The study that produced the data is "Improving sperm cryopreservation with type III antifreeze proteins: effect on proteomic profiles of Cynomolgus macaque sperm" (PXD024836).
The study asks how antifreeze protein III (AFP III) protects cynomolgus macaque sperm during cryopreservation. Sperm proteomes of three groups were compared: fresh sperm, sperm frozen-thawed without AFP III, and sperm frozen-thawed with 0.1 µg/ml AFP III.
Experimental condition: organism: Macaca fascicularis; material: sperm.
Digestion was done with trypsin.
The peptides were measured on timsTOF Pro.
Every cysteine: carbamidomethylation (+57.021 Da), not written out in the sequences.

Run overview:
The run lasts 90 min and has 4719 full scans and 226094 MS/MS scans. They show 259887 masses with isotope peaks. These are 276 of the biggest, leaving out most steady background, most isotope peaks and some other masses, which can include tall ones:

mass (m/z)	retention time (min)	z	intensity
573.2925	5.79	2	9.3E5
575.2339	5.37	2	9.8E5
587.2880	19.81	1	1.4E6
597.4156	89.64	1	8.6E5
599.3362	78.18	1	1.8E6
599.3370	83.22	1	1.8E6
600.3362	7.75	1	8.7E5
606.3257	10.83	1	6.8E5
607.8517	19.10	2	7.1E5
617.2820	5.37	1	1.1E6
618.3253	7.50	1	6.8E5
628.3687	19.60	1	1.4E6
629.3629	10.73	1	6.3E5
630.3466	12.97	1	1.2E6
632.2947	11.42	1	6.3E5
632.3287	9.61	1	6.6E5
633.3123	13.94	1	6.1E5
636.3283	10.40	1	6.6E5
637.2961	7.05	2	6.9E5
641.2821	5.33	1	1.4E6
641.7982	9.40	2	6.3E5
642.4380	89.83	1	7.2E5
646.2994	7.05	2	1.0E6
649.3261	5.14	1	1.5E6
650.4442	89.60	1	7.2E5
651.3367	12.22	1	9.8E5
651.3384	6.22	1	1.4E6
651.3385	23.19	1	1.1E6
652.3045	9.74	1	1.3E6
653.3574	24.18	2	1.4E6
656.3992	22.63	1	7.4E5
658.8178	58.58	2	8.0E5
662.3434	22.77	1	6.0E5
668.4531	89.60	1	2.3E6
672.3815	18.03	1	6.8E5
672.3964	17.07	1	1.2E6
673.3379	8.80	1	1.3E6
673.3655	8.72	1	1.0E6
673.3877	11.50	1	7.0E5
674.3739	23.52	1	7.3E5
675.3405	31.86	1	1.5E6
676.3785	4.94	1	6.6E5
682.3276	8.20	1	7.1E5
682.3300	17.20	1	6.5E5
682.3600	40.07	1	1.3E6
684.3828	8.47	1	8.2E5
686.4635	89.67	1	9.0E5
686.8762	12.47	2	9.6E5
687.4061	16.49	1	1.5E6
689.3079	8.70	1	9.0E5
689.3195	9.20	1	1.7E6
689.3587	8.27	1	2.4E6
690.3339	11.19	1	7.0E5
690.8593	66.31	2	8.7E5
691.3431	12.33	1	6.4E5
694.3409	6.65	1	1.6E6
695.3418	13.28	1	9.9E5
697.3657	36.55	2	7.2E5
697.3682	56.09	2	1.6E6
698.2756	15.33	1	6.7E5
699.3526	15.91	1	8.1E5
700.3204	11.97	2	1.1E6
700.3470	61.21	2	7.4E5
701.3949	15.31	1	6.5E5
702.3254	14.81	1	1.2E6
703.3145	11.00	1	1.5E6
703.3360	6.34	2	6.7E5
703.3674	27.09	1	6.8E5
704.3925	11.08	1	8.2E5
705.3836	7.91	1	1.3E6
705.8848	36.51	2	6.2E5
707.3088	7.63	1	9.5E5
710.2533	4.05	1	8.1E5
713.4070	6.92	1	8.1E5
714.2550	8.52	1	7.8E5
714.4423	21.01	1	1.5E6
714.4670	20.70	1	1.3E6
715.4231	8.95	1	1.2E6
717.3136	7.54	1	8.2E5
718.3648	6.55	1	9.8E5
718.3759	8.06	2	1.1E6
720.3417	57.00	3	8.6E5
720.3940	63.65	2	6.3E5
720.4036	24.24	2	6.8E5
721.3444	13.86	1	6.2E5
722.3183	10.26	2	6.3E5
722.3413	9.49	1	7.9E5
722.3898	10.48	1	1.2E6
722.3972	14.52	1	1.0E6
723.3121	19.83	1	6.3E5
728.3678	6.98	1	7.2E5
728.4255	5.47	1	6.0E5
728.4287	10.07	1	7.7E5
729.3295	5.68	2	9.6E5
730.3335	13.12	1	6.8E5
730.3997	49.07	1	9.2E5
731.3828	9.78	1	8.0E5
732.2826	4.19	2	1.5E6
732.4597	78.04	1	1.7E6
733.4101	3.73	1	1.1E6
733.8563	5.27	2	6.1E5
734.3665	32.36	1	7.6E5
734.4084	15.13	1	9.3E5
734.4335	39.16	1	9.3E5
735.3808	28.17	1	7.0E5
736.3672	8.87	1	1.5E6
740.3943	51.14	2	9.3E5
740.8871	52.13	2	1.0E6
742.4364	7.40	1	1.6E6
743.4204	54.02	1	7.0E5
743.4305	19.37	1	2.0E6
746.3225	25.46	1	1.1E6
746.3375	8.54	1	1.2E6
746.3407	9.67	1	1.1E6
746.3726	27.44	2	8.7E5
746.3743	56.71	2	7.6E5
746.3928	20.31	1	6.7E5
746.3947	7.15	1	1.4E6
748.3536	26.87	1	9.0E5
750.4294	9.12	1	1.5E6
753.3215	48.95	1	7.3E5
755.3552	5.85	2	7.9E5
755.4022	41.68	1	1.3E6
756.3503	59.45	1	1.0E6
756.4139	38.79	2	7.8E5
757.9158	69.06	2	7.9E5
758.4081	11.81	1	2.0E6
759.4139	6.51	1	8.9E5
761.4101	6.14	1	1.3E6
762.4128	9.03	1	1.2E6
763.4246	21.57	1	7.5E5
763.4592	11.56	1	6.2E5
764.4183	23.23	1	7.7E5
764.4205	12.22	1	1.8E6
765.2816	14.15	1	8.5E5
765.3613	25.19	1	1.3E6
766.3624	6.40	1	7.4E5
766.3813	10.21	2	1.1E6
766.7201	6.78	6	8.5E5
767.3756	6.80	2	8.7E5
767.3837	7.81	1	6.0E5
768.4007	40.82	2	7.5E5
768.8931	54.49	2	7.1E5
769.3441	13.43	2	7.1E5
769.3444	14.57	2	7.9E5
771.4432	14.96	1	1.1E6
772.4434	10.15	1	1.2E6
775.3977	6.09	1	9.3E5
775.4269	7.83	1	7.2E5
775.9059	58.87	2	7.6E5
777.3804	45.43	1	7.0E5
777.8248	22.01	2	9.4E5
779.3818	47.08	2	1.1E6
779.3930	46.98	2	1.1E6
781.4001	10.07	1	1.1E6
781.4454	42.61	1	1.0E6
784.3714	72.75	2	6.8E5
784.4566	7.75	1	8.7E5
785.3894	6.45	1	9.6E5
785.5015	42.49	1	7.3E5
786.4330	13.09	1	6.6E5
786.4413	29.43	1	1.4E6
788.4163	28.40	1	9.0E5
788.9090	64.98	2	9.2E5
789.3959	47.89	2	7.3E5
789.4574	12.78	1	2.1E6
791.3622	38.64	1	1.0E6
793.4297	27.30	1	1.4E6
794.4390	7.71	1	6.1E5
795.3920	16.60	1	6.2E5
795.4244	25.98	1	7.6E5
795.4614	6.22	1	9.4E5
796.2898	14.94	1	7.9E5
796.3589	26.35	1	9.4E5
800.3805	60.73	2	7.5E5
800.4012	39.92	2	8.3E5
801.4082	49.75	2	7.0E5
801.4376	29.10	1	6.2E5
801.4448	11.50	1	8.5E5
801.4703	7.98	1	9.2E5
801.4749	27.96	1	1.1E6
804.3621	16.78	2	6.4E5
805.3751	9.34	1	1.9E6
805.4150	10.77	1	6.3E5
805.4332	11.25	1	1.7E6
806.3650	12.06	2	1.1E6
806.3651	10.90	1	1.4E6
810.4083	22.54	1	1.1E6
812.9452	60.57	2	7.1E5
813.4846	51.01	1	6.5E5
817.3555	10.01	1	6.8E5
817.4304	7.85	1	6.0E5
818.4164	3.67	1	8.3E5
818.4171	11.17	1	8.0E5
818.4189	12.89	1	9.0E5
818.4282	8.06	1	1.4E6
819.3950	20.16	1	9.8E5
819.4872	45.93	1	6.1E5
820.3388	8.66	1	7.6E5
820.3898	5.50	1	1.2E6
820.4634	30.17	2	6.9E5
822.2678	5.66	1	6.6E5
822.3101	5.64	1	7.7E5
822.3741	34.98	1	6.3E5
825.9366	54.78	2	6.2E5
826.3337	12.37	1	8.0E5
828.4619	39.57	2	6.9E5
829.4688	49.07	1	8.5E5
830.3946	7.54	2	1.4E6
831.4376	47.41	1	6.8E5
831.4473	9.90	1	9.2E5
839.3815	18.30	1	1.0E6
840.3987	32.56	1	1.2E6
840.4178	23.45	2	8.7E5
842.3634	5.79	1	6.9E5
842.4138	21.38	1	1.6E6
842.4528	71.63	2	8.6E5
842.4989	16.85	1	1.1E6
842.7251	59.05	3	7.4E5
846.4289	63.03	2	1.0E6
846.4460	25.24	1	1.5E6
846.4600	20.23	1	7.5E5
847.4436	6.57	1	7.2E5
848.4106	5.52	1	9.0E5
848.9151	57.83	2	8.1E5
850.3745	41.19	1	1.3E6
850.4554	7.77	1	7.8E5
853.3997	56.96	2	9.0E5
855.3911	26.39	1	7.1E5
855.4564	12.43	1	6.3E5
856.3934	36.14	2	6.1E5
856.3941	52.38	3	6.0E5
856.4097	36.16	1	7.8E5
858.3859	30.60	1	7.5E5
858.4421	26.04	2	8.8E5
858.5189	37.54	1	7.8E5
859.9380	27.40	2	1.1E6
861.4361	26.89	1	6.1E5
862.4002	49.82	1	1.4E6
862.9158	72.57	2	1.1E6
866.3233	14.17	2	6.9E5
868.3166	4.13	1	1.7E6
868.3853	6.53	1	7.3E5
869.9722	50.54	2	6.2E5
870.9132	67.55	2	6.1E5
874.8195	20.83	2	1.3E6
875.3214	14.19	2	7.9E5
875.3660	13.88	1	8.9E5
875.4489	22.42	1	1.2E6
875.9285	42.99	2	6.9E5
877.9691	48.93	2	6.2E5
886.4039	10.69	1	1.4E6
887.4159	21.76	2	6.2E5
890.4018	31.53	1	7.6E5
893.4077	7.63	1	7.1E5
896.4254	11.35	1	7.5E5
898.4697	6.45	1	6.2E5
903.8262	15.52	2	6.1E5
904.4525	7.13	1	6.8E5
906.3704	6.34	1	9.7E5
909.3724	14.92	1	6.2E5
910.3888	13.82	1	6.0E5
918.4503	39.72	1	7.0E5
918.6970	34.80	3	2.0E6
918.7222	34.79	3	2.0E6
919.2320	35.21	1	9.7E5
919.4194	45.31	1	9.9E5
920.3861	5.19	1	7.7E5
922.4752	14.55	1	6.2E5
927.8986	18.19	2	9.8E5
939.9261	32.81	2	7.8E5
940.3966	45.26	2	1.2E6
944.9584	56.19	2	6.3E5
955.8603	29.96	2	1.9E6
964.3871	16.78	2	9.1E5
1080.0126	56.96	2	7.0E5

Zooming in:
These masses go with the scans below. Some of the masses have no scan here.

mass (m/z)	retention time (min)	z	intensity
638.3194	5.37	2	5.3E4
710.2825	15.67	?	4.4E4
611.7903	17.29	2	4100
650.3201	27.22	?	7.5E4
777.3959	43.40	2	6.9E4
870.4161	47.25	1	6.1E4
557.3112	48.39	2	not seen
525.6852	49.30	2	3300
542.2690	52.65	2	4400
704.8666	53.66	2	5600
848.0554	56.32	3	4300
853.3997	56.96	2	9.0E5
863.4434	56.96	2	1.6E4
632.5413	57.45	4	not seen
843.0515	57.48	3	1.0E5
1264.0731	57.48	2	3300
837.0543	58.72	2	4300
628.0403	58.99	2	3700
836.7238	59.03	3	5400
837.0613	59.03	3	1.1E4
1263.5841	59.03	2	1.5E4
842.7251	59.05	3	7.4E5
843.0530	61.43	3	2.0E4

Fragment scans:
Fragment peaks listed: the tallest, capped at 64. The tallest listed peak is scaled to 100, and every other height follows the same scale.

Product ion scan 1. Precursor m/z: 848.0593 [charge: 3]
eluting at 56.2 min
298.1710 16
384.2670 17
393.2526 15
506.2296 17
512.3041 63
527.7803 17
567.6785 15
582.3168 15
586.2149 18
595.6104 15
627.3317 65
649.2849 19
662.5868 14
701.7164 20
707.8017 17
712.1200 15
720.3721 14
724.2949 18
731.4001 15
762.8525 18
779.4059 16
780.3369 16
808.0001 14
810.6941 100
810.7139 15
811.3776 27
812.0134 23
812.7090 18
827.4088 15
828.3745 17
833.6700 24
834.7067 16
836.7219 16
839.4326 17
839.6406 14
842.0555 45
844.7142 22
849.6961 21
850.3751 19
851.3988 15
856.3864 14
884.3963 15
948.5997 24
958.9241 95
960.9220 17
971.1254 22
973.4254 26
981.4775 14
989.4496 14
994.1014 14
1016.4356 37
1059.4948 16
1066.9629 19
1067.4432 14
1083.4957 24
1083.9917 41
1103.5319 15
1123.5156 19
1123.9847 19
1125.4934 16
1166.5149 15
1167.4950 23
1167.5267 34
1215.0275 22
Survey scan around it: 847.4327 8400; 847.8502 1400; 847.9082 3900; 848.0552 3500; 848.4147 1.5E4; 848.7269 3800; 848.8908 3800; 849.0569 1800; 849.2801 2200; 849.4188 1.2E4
ID: no reliable match

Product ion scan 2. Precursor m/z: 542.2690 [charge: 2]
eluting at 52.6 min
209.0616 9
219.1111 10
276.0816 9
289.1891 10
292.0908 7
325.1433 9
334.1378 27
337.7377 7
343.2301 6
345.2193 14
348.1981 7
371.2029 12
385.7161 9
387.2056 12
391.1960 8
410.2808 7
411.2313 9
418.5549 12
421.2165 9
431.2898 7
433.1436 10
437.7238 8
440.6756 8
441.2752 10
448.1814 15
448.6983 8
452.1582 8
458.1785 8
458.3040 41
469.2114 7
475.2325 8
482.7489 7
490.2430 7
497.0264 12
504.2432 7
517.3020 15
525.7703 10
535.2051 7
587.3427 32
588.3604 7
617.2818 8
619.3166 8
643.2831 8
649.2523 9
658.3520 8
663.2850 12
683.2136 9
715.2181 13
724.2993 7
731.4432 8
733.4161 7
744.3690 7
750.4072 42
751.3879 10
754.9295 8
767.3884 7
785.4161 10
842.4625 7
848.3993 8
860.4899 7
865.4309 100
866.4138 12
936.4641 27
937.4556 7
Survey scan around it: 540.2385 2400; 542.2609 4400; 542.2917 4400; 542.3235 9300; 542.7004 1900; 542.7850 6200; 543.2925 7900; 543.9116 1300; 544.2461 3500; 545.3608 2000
ID: FADYELAVR (0.99)
Matched peaks: 219.11 b2, 334.14 b3, 345.22 y3, 441.28 y4-NH3, 458.30 y4, 587.34 y5, 750.41 y6, 848.40 y7-NH3, 865.43 y7, 936.46 y8

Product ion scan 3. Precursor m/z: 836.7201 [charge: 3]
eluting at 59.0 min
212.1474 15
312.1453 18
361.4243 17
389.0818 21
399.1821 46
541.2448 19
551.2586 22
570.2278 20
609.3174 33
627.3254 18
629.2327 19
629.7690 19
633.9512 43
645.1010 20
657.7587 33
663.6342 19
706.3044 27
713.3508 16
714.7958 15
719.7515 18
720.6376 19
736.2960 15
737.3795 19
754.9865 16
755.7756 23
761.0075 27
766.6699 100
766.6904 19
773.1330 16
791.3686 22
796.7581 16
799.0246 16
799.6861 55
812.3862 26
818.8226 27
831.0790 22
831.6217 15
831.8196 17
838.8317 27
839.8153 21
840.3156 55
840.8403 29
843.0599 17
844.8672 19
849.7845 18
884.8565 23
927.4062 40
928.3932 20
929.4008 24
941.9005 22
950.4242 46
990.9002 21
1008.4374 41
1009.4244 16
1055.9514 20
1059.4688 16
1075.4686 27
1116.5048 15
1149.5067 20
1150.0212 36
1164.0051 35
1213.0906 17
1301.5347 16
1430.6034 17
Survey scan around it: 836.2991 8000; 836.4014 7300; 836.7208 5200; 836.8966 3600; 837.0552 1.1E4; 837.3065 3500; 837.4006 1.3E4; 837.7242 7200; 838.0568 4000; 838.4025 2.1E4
ID: IPSIT(-h2o)DPNFINNCLDAHNEWR (0.15); alternatively IPS(-h2o)ITDPNFINNCLDAHNEWR (0.10); alternatively IPSITD(-h2o)PNFINNCLDAHNEWR (0.10); alternatively something unlisted (0.65)
Matched peaks, assuming the first: 609.32 b6, 706.30 y11-NH3++, 714.80 y11++, 766.67 y19+++, 799.02 y20+++, 812.39 y6, 844.87 y13++, 927.41 y7, 941.90 y15-NH3++, 950.42 y15++, 1149.51 y19++

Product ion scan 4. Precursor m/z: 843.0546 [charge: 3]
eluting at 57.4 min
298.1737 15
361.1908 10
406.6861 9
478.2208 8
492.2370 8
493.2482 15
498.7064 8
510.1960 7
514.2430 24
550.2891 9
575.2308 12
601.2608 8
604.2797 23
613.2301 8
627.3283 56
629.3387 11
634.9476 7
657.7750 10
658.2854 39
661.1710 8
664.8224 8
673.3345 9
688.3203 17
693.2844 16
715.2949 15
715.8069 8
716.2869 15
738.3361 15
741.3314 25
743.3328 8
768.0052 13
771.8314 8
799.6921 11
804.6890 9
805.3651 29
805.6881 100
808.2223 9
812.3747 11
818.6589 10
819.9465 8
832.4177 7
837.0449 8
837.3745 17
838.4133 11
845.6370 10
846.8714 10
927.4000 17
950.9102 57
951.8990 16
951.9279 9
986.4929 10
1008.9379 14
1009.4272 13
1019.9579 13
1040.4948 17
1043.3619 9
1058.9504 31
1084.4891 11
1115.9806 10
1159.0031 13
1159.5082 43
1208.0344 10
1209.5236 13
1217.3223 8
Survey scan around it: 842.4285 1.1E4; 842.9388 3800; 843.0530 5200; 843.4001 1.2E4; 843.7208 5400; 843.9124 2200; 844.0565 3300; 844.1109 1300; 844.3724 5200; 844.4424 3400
ID: IPSITDPNFIN(deam)NCLDAHNEWR (0.90); alternatively IPSITDPNFINN(deam)CLDAHNEWR (0.10)
Matched peaks, assuming the first: 298.17 b3, 361.19 y2, 406.69 y6++, 514.24 internal PSITD, 604.28 y4, 627.33 b6, 657.78 y10++, 715.29 y11++, 741.33 y5, 771.83 y12++, 812.37 y6, 837.04 prec-H2O+++, 837.37 prec-NH3+++, 838.41 b8, 927.40 y7, 950.91 y15++, 1040.49 y8, 1058.95 y17++, 1159.00 y19++

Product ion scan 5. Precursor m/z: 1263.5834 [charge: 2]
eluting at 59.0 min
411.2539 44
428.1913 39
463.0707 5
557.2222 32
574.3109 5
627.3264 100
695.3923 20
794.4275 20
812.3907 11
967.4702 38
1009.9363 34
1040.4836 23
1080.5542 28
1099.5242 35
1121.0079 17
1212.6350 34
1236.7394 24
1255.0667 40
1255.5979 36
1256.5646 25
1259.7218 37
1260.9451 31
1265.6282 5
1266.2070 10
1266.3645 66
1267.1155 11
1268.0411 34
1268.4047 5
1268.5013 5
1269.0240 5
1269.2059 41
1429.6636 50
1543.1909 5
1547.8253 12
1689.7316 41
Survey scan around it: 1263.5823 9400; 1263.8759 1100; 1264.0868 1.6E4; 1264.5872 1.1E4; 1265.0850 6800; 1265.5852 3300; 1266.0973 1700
Relative to scan 4, this peptide measures about 0.99 Da lighter. Recurring here: scan 4's b6, y6 and y8.
ID: IPSITDPNFINNCLDAHNEWR (0.90)
Matched peaks: 411.25 b4, 627.33 b6, 812.39 y6, 967.47 b9-H2O, 1040.48 y8, 1080.55 b10-H2O, 1212.64 b11, 1255.07 prec-NH3++

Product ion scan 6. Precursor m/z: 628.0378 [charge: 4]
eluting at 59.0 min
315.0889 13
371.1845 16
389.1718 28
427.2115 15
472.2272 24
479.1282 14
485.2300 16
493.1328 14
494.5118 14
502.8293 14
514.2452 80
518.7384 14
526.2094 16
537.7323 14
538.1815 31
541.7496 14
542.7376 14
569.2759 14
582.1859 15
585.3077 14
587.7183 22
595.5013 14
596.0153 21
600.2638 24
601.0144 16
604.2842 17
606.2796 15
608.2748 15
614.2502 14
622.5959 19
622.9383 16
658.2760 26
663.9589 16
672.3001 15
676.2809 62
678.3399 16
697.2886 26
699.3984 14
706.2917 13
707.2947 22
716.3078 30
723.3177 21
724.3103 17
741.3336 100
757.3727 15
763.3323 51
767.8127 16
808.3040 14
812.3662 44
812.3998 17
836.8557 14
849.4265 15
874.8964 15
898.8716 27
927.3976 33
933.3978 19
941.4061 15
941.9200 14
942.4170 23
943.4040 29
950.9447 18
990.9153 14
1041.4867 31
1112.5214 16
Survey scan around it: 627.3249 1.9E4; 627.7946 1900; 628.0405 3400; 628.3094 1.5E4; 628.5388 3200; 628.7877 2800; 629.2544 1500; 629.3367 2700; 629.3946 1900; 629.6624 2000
ID: IPSITDPNFIN(-nh3)NCLDAHNEWR (0.20); alternatively IPSITDPNFINN(-nh3)CLDAHNEWR (0.20); alternatively something unlisted (0.60)
Matched peaks, assuming the first: 472.23 y3-H2O, 514.25 internal PSITD, 604.28 y4, 697.29 y11-H2O++, 706.29 y11++, 723.32 y5-H2O, 724.31 y5-NH3, 741.33 y5, 812.37 y6, 927.40 y7, 933.40 y15-NH3++, 941.92 y15++, 942.42 y15++ iso1, 990.92 y16-NH3++

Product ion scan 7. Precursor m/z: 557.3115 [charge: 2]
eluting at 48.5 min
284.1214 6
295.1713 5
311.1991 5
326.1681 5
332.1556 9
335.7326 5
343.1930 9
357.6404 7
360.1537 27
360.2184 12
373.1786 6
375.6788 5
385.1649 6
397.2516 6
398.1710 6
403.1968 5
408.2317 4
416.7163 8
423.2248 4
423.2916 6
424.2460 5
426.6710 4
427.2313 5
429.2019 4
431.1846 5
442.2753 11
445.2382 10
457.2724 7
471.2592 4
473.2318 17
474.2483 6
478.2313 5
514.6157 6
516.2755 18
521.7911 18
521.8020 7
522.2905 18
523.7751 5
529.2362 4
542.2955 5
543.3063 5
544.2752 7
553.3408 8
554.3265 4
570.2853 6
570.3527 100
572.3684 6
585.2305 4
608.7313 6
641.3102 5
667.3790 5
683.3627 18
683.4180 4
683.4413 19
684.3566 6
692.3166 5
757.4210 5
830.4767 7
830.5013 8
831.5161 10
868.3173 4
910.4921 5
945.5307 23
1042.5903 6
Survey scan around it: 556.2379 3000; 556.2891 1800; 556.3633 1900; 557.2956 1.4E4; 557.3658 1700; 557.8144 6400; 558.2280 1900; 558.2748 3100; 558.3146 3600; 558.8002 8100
ID: APDFLPLVNK (0.99)
Matched peaks: 284.12 b3, 343.19 y3-NH3, 360.15 internal PDF, 360.22 y3, 403.20 a4, 423.29 internal LPLV, 431.18 b4, 473.23 internal PDFL, 516.28 a5, 521.80 y9++, 544.28 b5, 553.34 y5-NH3, 570.29 internal PDFLP, 570.35 y5, 641.31 b6, 683.44 y6, 830.50 y7, 945.53 y8, 1042.59 y9

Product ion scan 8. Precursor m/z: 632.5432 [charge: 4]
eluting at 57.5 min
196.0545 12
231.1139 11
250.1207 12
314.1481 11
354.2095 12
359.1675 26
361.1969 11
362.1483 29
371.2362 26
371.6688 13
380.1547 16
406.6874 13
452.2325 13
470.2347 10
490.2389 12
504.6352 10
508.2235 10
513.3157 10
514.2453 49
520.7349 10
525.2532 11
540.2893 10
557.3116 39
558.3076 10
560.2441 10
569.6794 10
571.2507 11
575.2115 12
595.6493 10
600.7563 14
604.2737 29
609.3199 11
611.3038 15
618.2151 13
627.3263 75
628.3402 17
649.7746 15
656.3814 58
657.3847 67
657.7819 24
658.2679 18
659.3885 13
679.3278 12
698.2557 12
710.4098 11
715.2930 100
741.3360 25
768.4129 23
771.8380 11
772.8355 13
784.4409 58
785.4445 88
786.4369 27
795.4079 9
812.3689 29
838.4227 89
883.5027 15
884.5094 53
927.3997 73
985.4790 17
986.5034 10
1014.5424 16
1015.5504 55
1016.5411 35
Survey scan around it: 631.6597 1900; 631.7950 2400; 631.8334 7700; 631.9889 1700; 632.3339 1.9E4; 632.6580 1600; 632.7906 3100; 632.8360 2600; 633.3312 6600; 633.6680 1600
Same neutral mass as scan 4, in a different charge state and at about the same time. Recurring here: that scan's y4, y5, y6, y6++, y7, y10++, y11++ and y12++.
ID: IPSITDPNFIN(deam)NCLDAHNEWR (0.55); alternatively IPSITDPNFINN(deam)CLDAHNEWR (0.45)
Matched peaks, assuming the first: 359.17 internal PNF, 361.20 y2, 406.69 y6++, 490.24 y3, 514.25 internal PSITD, 520.73 y8++, 600.76 y9++, 604.27 y4, 609.32 b6-H2O, 627.33 b6, 657.78 y10++, 715.29 y11++, 741.34 y5, 771.84 y12++, 812.37 y6, 838.42 b8, 927.40 y7, 985.48 b9

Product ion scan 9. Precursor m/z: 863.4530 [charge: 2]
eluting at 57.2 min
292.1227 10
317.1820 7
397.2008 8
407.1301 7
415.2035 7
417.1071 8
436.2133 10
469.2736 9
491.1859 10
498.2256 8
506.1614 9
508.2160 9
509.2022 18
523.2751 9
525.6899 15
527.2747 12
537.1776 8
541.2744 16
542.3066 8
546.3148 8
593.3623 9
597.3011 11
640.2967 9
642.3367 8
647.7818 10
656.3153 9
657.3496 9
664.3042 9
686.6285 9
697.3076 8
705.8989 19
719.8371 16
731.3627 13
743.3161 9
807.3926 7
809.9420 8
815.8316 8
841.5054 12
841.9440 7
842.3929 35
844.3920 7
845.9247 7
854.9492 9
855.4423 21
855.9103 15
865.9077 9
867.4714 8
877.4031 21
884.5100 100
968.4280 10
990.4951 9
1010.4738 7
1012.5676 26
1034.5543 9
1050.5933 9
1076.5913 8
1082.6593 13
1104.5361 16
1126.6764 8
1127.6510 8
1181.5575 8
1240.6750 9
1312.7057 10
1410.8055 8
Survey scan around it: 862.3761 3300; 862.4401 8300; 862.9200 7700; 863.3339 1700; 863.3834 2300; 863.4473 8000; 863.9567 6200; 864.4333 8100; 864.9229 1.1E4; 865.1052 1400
ID: WEVADLQPQLK(carb)IDK (0.25); alternatively WEVADLQPQLKIDK(carb) (0.15); alternatively something unlisted (0.60)
Matched peaks, assuming the first: 415.20 b3, 546.31 y4, 705.90 y12++, 842.39 b7, 854.95 prec-NH3++, 867.47 y7-NH3, 884.51 y7, 1012.57 y8, 1240.68 y10, 1410.81 y12

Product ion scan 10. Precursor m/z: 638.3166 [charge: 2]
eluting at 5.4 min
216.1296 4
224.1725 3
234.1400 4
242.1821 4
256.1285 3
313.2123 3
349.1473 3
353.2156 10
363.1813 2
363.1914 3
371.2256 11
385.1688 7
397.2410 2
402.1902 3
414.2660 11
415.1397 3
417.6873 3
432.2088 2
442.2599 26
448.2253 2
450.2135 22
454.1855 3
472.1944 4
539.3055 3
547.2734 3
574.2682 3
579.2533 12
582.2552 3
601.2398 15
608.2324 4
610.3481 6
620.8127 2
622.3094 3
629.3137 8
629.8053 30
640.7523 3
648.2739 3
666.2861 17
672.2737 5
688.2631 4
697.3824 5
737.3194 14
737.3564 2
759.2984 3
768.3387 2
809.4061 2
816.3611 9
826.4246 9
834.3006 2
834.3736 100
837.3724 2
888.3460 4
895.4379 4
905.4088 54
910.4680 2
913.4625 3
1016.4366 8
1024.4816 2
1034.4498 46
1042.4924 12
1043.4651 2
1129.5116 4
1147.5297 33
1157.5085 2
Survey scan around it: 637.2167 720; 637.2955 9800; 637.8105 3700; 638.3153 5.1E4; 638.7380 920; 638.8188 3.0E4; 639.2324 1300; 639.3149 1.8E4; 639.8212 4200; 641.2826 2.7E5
ID: KLEAPASESESK (0.99)
Matched peaks: 216.13 y2-H2O, 224.17 b2-H2O, 234.14 y2, 242.18 b2, 353.22 b3-H2O, 363.18 y3, 371.23 b3, 385.17 internal PASE, 414.27 a4, 417.69 y8++, 432.21 y4-H2O, 442.26 b4, 448.23 b9-H2O++, 450.21 y4, 472.19 internal PASES, 539.31 b5, 574.27 y11++, 579.25 y5, 601.24 internal PASESE, 610.35 b6, 629.31 prec-H2O++, 629.81 prec-NH3++, 648.27 y6-H2O, 666.29 y6, 697.38 b7, 737.32 y7, 809.41 b8-NH3, 816.36 y8-H2O, 826.42 b8, 834.37 y8, 895.44 b9-H2O, 905.41 y9, 913.46 b9, 1016.44 y10-H2O, 1024.48 b10-H2O, 1034.45 y10, 1042.49 b10, 1129.51 b11, 1147.53 y11

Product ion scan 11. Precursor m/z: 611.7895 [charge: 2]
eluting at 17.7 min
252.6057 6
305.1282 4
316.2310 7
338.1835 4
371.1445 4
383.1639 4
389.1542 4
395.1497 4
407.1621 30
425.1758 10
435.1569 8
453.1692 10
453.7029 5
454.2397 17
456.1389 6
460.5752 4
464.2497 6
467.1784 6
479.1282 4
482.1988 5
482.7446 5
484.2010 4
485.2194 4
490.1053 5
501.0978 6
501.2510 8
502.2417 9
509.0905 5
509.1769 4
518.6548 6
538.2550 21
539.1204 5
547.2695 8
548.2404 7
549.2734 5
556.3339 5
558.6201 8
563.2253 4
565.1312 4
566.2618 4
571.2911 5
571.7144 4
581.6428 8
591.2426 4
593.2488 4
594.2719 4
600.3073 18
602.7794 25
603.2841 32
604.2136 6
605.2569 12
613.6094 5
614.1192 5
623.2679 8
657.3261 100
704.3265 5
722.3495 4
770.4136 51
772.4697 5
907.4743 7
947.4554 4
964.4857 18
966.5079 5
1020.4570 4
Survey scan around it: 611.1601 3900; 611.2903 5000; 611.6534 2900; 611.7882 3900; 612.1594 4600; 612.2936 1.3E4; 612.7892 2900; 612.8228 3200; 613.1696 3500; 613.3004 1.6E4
ID: EEGHIGVYYR (0.99)
Matched peaks: 338.18 y2, 425.18 a4, 435.16 b4-H2O, 453.17 b4, 454.24 y7++, 482.74 y8++, 501.25 y3, 538.26 y9-H2O++, 547.27 y9++, 548.24 b5-H2O, 566.26 b5, 600.31 y4, 602.78 prec-H2O++, 603.28 prec-NH3++, 605.26 b6-H2O, 623.27 b6, 657.33 y5, 704.33 b7-H2O, 722.35 b7, 770.41 y6, 907.47 y7, 947.46 y8-NH3, 964.49 y8

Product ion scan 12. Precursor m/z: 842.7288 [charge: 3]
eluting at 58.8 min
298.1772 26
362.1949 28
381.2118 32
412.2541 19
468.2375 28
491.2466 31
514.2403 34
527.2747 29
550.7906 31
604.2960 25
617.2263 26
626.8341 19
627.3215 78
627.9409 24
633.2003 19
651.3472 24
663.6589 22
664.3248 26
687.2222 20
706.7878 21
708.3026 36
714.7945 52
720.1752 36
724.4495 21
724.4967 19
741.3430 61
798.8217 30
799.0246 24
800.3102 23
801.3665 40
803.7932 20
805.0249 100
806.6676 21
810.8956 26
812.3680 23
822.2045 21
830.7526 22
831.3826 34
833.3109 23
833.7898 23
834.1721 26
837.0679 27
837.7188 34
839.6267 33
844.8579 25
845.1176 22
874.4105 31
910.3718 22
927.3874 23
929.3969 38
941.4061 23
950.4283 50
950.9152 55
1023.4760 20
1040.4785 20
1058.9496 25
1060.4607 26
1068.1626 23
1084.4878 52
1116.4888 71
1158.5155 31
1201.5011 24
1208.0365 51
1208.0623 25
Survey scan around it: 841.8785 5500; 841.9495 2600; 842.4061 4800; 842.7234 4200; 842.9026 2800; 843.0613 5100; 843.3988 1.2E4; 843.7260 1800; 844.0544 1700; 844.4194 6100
Compared with scan 4, the neutral mass is about 0.98 Da lighter. Shared peaks include scan 4's b3, b6, y5, y6, y7 and y8. Moved by the same mass, divided by the ion's charge: that scan's y11++ to 714.79, y15++ to 950.43, y19++ to 1158.52.
ID: IPSITDPNFINNCLDAHNEWR (0.90)
Matched peaks: 298.18 b3, 627.32 b6, 714.79 y11++, 741.34 y5, 805.02 y20+++, 812.37 y6, 837.07 prec-NH3+++, 910.37 y7-NH3, 927.39 y7, 941.41 y15-H2O++, 950.43 y15++, 1023.48 y8-NH3, 1040.48 y8, 1158.52 y19++

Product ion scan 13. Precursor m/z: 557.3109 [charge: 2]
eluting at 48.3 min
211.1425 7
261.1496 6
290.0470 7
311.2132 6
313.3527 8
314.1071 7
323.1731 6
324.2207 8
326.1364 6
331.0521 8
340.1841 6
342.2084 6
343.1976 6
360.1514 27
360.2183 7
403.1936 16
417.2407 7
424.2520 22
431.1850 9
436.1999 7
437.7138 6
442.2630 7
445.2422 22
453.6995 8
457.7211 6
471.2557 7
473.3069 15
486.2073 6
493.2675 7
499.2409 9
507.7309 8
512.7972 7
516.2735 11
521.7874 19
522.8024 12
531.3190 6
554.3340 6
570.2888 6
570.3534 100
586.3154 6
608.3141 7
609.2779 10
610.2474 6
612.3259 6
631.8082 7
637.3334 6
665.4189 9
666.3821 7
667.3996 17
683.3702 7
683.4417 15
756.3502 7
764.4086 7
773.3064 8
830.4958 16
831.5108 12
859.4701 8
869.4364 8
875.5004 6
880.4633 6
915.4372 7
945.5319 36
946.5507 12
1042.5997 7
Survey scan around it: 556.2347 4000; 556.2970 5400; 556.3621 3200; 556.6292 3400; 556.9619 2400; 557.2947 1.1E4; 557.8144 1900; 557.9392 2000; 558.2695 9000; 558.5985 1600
Same precursor as scan 7 and at about the same time. The peaks in common include scan 7's b4, y3, y5, y6, y7, y8 and y9.
ID: APDFLPLVNK (0.99)
Matched peaks: 261.15 y2, 342.21 y3-H2O, 343.20 y3-NH3, 360.15 internal PDF, 360.22 y3, 403.19 a4, 424.25 internal PLVN, 431.19 b4, 473.31 y4, 512.80 y9-H2O++, 521.79 y9++, 570.29 internal PDFLP, 570.35 y5, 683.37 internal PDFLPL, 683.44 y6, 830.50 y7, 945.53 y8, 1042.60 y9

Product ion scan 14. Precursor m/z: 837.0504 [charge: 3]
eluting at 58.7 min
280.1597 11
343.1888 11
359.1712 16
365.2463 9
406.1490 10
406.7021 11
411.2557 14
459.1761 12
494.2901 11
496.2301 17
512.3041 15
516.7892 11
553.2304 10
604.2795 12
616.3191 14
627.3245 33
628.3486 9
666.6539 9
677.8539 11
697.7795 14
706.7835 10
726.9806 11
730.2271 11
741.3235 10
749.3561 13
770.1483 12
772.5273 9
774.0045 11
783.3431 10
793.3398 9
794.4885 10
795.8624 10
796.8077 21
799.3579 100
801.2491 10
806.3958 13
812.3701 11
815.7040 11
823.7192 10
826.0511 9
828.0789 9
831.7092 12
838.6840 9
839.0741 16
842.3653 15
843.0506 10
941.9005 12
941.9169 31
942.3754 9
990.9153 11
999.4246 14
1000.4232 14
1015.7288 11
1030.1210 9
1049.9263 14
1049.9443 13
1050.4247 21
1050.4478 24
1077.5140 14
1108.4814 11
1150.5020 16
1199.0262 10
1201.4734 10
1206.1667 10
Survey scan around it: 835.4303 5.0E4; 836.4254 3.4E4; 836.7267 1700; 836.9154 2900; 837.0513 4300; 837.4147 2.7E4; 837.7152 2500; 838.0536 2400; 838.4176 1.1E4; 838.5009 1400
ID: IPSITDPNFIN(-nh3)NCLDAHNEWR (0.15); alternatively IPSITDPN(-nh3)FINNCLDAHNEWR (0.15); alternatively IPSITDPNFINN(-nh3)CLDAHNEWR (0.10); alternatively something unlisted (0.60)
Matched peaks, assuming the first: 280.16 b3-H2O, 359.17 internal PNF, 411.26 b4, 494.29 b5-H2O, 512.30 b5, 604.28 y4, 627.32 b6, 697.78 y11-NH3++, 799.36 y20+++, 812.37 y6, 941.92 y15++, 990.92 y16-NH3++, 999.42 y16++, 1049.94 y17++, 1050.45 y17++ iso1

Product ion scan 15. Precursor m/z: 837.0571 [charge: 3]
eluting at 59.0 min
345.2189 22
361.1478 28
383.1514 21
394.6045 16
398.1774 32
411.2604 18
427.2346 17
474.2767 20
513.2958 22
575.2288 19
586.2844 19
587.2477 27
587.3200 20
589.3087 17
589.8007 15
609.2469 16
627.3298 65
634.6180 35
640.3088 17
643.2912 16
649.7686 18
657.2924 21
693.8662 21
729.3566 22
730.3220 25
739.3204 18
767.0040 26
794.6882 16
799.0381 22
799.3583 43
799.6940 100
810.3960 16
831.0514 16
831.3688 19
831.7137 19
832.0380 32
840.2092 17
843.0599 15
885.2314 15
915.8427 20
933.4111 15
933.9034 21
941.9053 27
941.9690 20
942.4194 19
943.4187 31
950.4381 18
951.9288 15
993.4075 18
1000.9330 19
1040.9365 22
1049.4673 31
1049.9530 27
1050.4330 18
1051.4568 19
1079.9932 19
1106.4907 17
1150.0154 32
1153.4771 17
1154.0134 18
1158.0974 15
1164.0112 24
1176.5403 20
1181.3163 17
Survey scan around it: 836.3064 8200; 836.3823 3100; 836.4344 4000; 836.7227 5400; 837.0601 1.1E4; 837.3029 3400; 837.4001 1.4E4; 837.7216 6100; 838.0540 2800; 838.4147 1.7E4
ID: unknown

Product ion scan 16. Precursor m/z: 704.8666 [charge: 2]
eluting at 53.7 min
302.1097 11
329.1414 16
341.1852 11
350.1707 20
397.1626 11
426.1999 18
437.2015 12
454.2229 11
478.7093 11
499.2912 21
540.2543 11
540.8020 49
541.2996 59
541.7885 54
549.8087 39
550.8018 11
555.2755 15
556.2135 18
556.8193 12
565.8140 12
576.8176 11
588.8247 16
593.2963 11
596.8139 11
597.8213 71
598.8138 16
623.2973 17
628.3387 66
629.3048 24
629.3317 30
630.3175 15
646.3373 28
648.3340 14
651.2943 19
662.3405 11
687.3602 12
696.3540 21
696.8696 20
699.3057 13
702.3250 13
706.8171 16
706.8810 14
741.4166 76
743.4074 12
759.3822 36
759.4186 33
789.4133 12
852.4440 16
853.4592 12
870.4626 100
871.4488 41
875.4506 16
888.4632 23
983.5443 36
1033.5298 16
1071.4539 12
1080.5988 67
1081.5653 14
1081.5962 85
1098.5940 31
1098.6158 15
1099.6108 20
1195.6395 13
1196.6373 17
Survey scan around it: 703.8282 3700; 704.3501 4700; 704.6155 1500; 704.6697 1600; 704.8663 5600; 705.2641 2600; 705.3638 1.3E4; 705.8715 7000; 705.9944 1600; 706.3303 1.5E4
ID: DVNPLELEQT(-h2o)IR (0.80); alternatively DVNPLELE(-h2o)QTIR (0.05); alternatively something unlisted (0.15)
Matched peaks, assuming the first: 329.14 b3, 426.20 b4, 454.22 internal NPLE, 499.29 y4, 540.80 y9++, 541.30 y9++ iso1, 588.82 y10-H2O++, 597.82 y10++, 628.34 y5, 651.29 b6-NH3, 696.35 prec-NH3++, 741.42 y6, 852.44 y7-H2O, 870.46 y7, 983.54 y8, 1080.60 y9, 1081.60 y9 iso1

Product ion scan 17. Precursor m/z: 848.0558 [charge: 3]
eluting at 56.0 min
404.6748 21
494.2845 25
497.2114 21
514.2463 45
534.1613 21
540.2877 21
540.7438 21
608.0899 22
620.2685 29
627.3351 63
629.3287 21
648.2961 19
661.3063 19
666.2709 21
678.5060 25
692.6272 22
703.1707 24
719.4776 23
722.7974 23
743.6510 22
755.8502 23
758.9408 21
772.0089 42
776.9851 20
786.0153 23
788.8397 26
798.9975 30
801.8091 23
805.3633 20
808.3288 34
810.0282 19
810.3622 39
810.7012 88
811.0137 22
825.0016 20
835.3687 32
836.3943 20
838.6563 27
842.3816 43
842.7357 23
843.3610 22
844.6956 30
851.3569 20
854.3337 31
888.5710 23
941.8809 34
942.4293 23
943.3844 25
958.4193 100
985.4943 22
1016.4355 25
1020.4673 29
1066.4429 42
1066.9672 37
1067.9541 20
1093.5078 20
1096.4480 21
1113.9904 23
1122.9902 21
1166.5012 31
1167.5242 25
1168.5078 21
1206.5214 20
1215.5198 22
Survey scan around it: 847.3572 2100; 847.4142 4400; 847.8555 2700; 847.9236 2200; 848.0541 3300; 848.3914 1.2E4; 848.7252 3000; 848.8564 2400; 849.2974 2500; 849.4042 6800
ID: IPSITDPNFINNCLDAHNEW(ox)R (0.35); alternatively something unlisted (0.65)
Matched peaks: 494.28 b5-H2O, 514.25 internal PSITD, 620.27 y4, 627.34 b6, 722.80 y11++, 810.36 y6-H2O, 842.38 prec-NH3+++, 943.38 y7, 958.42 y15++, 985.49 b9, 1066.44 y17++, 1113.99 y18-H2O++, 1122.99 y18++, 1166.50 y19++, 1206.52 y20-NH3++

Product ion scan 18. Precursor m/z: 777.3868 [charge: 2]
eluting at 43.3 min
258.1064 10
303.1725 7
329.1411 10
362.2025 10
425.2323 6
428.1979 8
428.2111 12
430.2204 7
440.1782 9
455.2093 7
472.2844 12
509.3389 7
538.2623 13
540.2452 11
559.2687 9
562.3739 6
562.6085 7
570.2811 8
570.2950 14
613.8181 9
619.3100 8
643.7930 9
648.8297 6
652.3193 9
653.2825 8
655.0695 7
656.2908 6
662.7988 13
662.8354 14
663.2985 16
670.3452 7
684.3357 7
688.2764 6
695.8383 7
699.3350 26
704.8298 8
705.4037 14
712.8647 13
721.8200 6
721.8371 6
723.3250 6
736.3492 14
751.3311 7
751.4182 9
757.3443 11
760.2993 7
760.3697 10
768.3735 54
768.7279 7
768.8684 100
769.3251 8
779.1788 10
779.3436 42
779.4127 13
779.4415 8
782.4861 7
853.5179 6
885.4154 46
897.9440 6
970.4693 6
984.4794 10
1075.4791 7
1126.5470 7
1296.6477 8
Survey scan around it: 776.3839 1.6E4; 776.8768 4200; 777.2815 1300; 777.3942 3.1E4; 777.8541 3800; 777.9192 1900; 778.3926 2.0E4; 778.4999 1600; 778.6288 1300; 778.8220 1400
ID: QEAVQLWEAHQSK (0.99)
Matched peaks: 258.11 b2, 329.14 b3, 362.20 y3, 428.21 b4, 538.26 b5-H2O, 570.30 y5, 648.83 y11++, 652.32 b6-NH3, 699.34 y6, 704.83 y12-NH3++, 768.37 prec-H2O++, 768.87 prec-NH3++, 885.42 y7, 984.48 b8, 1126.55 y9, 1296.65 y11

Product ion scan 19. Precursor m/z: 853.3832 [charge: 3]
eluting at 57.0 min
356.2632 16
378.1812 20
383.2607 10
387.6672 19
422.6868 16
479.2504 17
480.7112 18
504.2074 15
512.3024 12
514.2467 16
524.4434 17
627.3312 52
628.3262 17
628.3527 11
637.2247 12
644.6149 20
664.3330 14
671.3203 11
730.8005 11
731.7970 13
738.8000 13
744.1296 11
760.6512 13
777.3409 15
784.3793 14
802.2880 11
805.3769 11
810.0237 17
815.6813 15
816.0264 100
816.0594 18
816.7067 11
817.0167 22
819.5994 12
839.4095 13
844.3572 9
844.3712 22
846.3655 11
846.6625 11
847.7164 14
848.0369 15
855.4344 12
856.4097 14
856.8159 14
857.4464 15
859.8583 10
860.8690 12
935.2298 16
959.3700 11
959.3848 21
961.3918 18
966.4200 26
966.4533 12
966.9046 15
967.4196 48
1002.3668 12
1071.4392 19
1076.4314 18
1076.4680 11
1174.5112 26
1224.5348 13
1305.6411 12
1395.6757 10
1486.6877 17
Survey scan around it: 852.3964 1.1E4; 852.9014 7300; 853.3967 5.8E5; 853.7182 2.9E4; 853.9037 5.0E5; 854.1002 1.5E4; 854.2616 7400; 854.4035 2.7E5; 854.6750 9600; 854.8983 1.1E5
ID: IPSITDPNFINNCLDAHNEW(diox)R (0.35); alternatively something unlisted (0.65)
Matched peaks: 422.69 y6++, 504.21 y3-H2O, 512.30 b5, 514.25 internal PSITD, 627.33 b6, 730.80 y11++, 844.37 y6, 847.72 prec-NH3+++, 860.87 y13++, 959.38 y7, 966.42 y15++, 1174.51 y19++, 1486.69 b13

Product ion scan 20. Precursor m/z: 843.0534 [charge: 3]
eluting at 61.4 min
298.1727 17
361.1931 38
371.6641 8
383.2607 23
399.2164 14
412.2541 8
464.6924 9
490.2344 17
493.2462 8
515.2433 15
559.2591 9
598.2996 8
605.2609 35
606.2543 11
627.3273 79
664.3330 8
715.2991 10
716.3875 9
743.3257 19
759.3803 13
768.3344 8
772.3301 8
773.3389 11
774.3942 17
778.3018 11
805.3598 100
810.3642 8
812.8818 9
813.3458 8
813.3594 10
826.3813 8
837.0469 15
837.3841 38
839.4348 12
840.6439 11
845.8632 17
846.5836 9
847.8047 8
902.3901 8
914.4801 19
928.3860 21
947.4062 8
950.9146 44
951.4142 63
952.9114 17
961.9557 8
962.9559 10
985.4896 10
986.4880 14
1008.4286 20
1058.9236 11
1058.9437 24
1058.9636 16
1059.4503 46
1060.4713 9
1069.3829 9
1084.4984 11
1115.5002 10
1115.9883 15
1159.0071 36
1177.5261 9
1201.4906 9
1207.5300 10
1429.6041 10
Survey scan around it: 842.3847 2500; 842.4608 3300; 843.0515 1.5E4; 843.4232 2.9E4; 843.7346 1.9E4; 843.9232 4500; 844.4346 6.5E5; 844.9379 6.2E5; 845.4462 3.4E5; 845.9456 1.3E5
Same precursor as scan 4, but 4 min later. A modification may sit on another residue here, which would move the fragments between the two sites. Shared peaks include that scan's b3, b6, y2, y11++, y15++, y17++ and y19++.
ID: IPSITDPNFINNCLDAHN(deam)EWR (0.99)
Matched peaks: 298.17 b3, 361.19 y2, 371.66 y5++, 464.69 y7++, 490.23 y3, 605.26 y4, 627.33 b6, 715.30 y11++, 805.36 y20+++, 813.36 y6, 837.05 prec-H2O+++, 837.38 prec-NH3+++, 902.39 y14++, 928.39 y7, 950.91 y15++, 951.41 y15++ iso1, 961.96 b17++, 985.49 b9, 1008.43 y16++, 1058.96 y17++, 1115.50 y18++, 1159.01 y19++, 1201.49 y9, 1207.53 y20++, 1429.60 y11

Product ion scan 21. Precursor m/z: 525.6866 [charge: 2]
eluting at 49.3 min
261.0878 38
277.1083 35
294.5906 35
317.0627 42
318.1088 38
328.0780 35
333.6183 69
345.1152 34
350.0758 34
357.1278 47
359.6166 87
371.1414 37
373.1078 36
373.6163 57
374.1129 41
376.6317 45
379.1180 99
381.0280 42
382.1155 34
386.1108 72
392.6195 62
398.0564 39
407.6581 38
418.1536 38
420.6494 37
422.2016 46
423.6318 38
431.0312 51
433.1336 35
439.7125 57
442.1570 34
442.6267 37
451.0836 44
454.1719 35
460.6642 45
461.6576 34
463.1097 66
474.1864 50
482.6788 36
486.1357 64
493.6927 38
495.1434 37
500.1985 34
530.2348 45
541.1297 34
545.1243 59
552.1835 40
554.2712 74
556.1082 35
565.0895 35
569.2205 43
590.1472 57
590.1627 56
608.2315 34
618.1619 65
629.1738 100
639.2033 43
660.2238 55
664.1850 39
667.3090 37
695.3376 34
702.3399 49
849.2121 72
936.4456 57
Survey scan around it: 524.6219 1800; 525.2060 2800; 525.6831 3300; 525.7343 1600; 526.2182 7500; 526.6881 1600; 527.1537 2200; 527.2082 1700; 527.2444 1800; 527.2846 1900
ID: no confident match

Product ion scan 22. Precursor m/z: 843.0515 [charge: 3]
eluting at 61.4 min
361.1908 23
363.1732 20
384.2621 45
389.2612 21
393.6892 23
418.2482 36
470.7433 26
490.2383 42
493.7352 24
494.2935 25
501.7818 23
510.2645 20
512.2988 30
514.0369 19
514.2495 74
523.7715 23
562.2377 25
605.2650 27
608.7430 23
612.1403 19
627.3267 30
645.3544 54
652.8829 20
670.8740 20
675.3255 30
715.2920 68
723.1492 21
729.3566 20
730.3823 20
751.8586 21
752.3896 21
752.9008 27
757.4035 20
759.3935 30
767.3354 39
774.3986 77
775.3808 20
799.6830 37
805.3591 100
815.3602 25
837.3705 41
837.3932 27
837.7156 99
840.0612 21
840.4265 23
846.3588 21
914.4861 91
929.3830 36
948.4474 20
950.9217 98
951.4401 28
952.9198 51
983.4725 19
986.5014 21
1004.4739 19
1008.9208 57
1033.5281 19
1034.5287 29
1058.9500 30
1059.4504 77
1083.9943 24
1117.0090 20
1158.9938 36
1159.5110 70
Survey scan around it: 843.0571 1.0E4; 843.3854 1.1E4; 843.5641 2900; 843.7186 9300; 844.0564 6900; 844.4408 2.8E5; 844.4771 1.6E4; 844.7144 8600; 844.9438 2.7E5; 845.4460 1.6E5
Same precursor as scan 20 and at about the same time. Shared peaks include scan 20's y2, y3, y4, y11++, y15++, y17++, y19++ and y20+++.
ID: IPSITDPNFINNCLDAHN(deam)EWR (0.75); alternatively something unlisted (0.25)
Matched peaks: 361.19 y2, 490.24 y3, 494.29 b5-H2O, 512.30 b5, 605.27 y4, 627.33 b6, 715.29 y11++, 805.36 y20+++, 837.39 prec-NH3+++, 950.92 y15++, 1058.95 y17++, 1083.99 b19++, 1158.99 y19++

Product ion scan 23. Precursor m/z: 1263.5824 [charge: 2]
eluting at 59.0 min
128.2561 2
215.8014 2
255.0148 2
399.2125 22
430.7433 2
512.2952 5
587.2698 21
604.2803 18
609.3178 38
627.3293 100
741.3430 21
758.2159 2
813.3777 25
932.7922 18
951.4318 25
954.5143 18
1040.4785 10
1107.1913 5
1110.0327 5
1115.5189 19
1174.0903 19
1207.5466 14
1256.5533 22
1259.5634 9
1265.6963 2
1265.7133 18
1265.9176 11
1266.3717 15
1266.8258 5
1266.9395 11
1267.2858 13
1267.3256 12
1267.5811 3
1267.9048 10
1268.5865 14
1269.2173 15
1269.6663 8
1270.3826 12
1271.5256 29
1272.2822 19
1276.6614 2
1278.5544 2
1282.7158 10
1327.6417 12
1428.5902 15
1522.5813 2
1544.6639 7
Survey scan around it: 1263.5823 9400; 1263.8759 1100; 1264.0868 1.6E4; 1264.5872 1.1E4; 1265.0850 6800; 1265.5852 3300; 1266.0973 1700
Same neutral mass as scan 12, in a different charge state and at about the same time. Shared peaks include scan 12's b6, y5 and y8.
ID: IPSITDPNFINNCLDAHNEWR (0.90)
Matched peaks: 512.30 b5, 604.28 y4, 609.32 b6-H2O, 627.33 b6, 741.34 y5, 1040.48 y8, 1428.59 y11

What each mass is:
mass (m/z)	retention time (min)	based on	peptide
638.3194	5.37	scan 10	KLEAPASESESK
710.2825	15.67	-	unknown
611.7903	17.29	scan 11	EEGHIGVYYR
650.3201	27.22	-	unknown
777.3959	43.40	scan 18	QEAVQLWEAHQSK
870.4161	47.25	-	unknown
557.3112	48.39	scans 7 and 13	APDFLPLVNK
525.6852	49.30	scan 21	unknown
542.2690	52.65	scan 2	FADYELAVR
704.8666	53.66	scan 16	DVNPLELEQT(-h2o)IR (site uncertain)
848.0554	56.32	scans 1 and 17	IPSITDPNFINNCLDAHNEW(ox)R (only a guess)
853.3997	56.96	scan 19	IPSITDPNFINNCLDAHNEW(diox)R (only a guess)
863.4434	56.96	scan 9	WEVADLQPQLK(carb)IDK (only a guess)
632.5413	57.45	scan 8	IPSITDPNFIN(deam)NCLDAHNEWR (site uncertain)
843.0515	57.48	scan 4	IPSITDPNFIN(deam)NCLDAHNEWR (site uncertain)
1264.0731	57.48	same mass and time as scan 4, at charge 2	IPSITDPNFIN(deam)NCLDAHNEWR (site uncertain)
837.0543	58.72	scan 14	IPSITDPNFIN(-nh3)NCLDAHNEWR (only a guess)
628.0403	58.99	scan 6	IPSITDPNFIN(-nh3)NCLDAHNEWR (only a guess)
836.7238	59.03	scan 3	IPSIT(-h2o)DPNFINNCLDAHNEWR (only a guess)
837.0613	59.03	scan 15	unknown
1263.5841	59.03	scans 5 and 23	IPSITDPNFINNCLDAHNEWR
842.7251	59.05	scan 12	IPSITDPNFINNCLDAHNEWR
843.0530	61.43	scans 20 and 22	IPSITDPNFINNCLDAHN(deam)EWR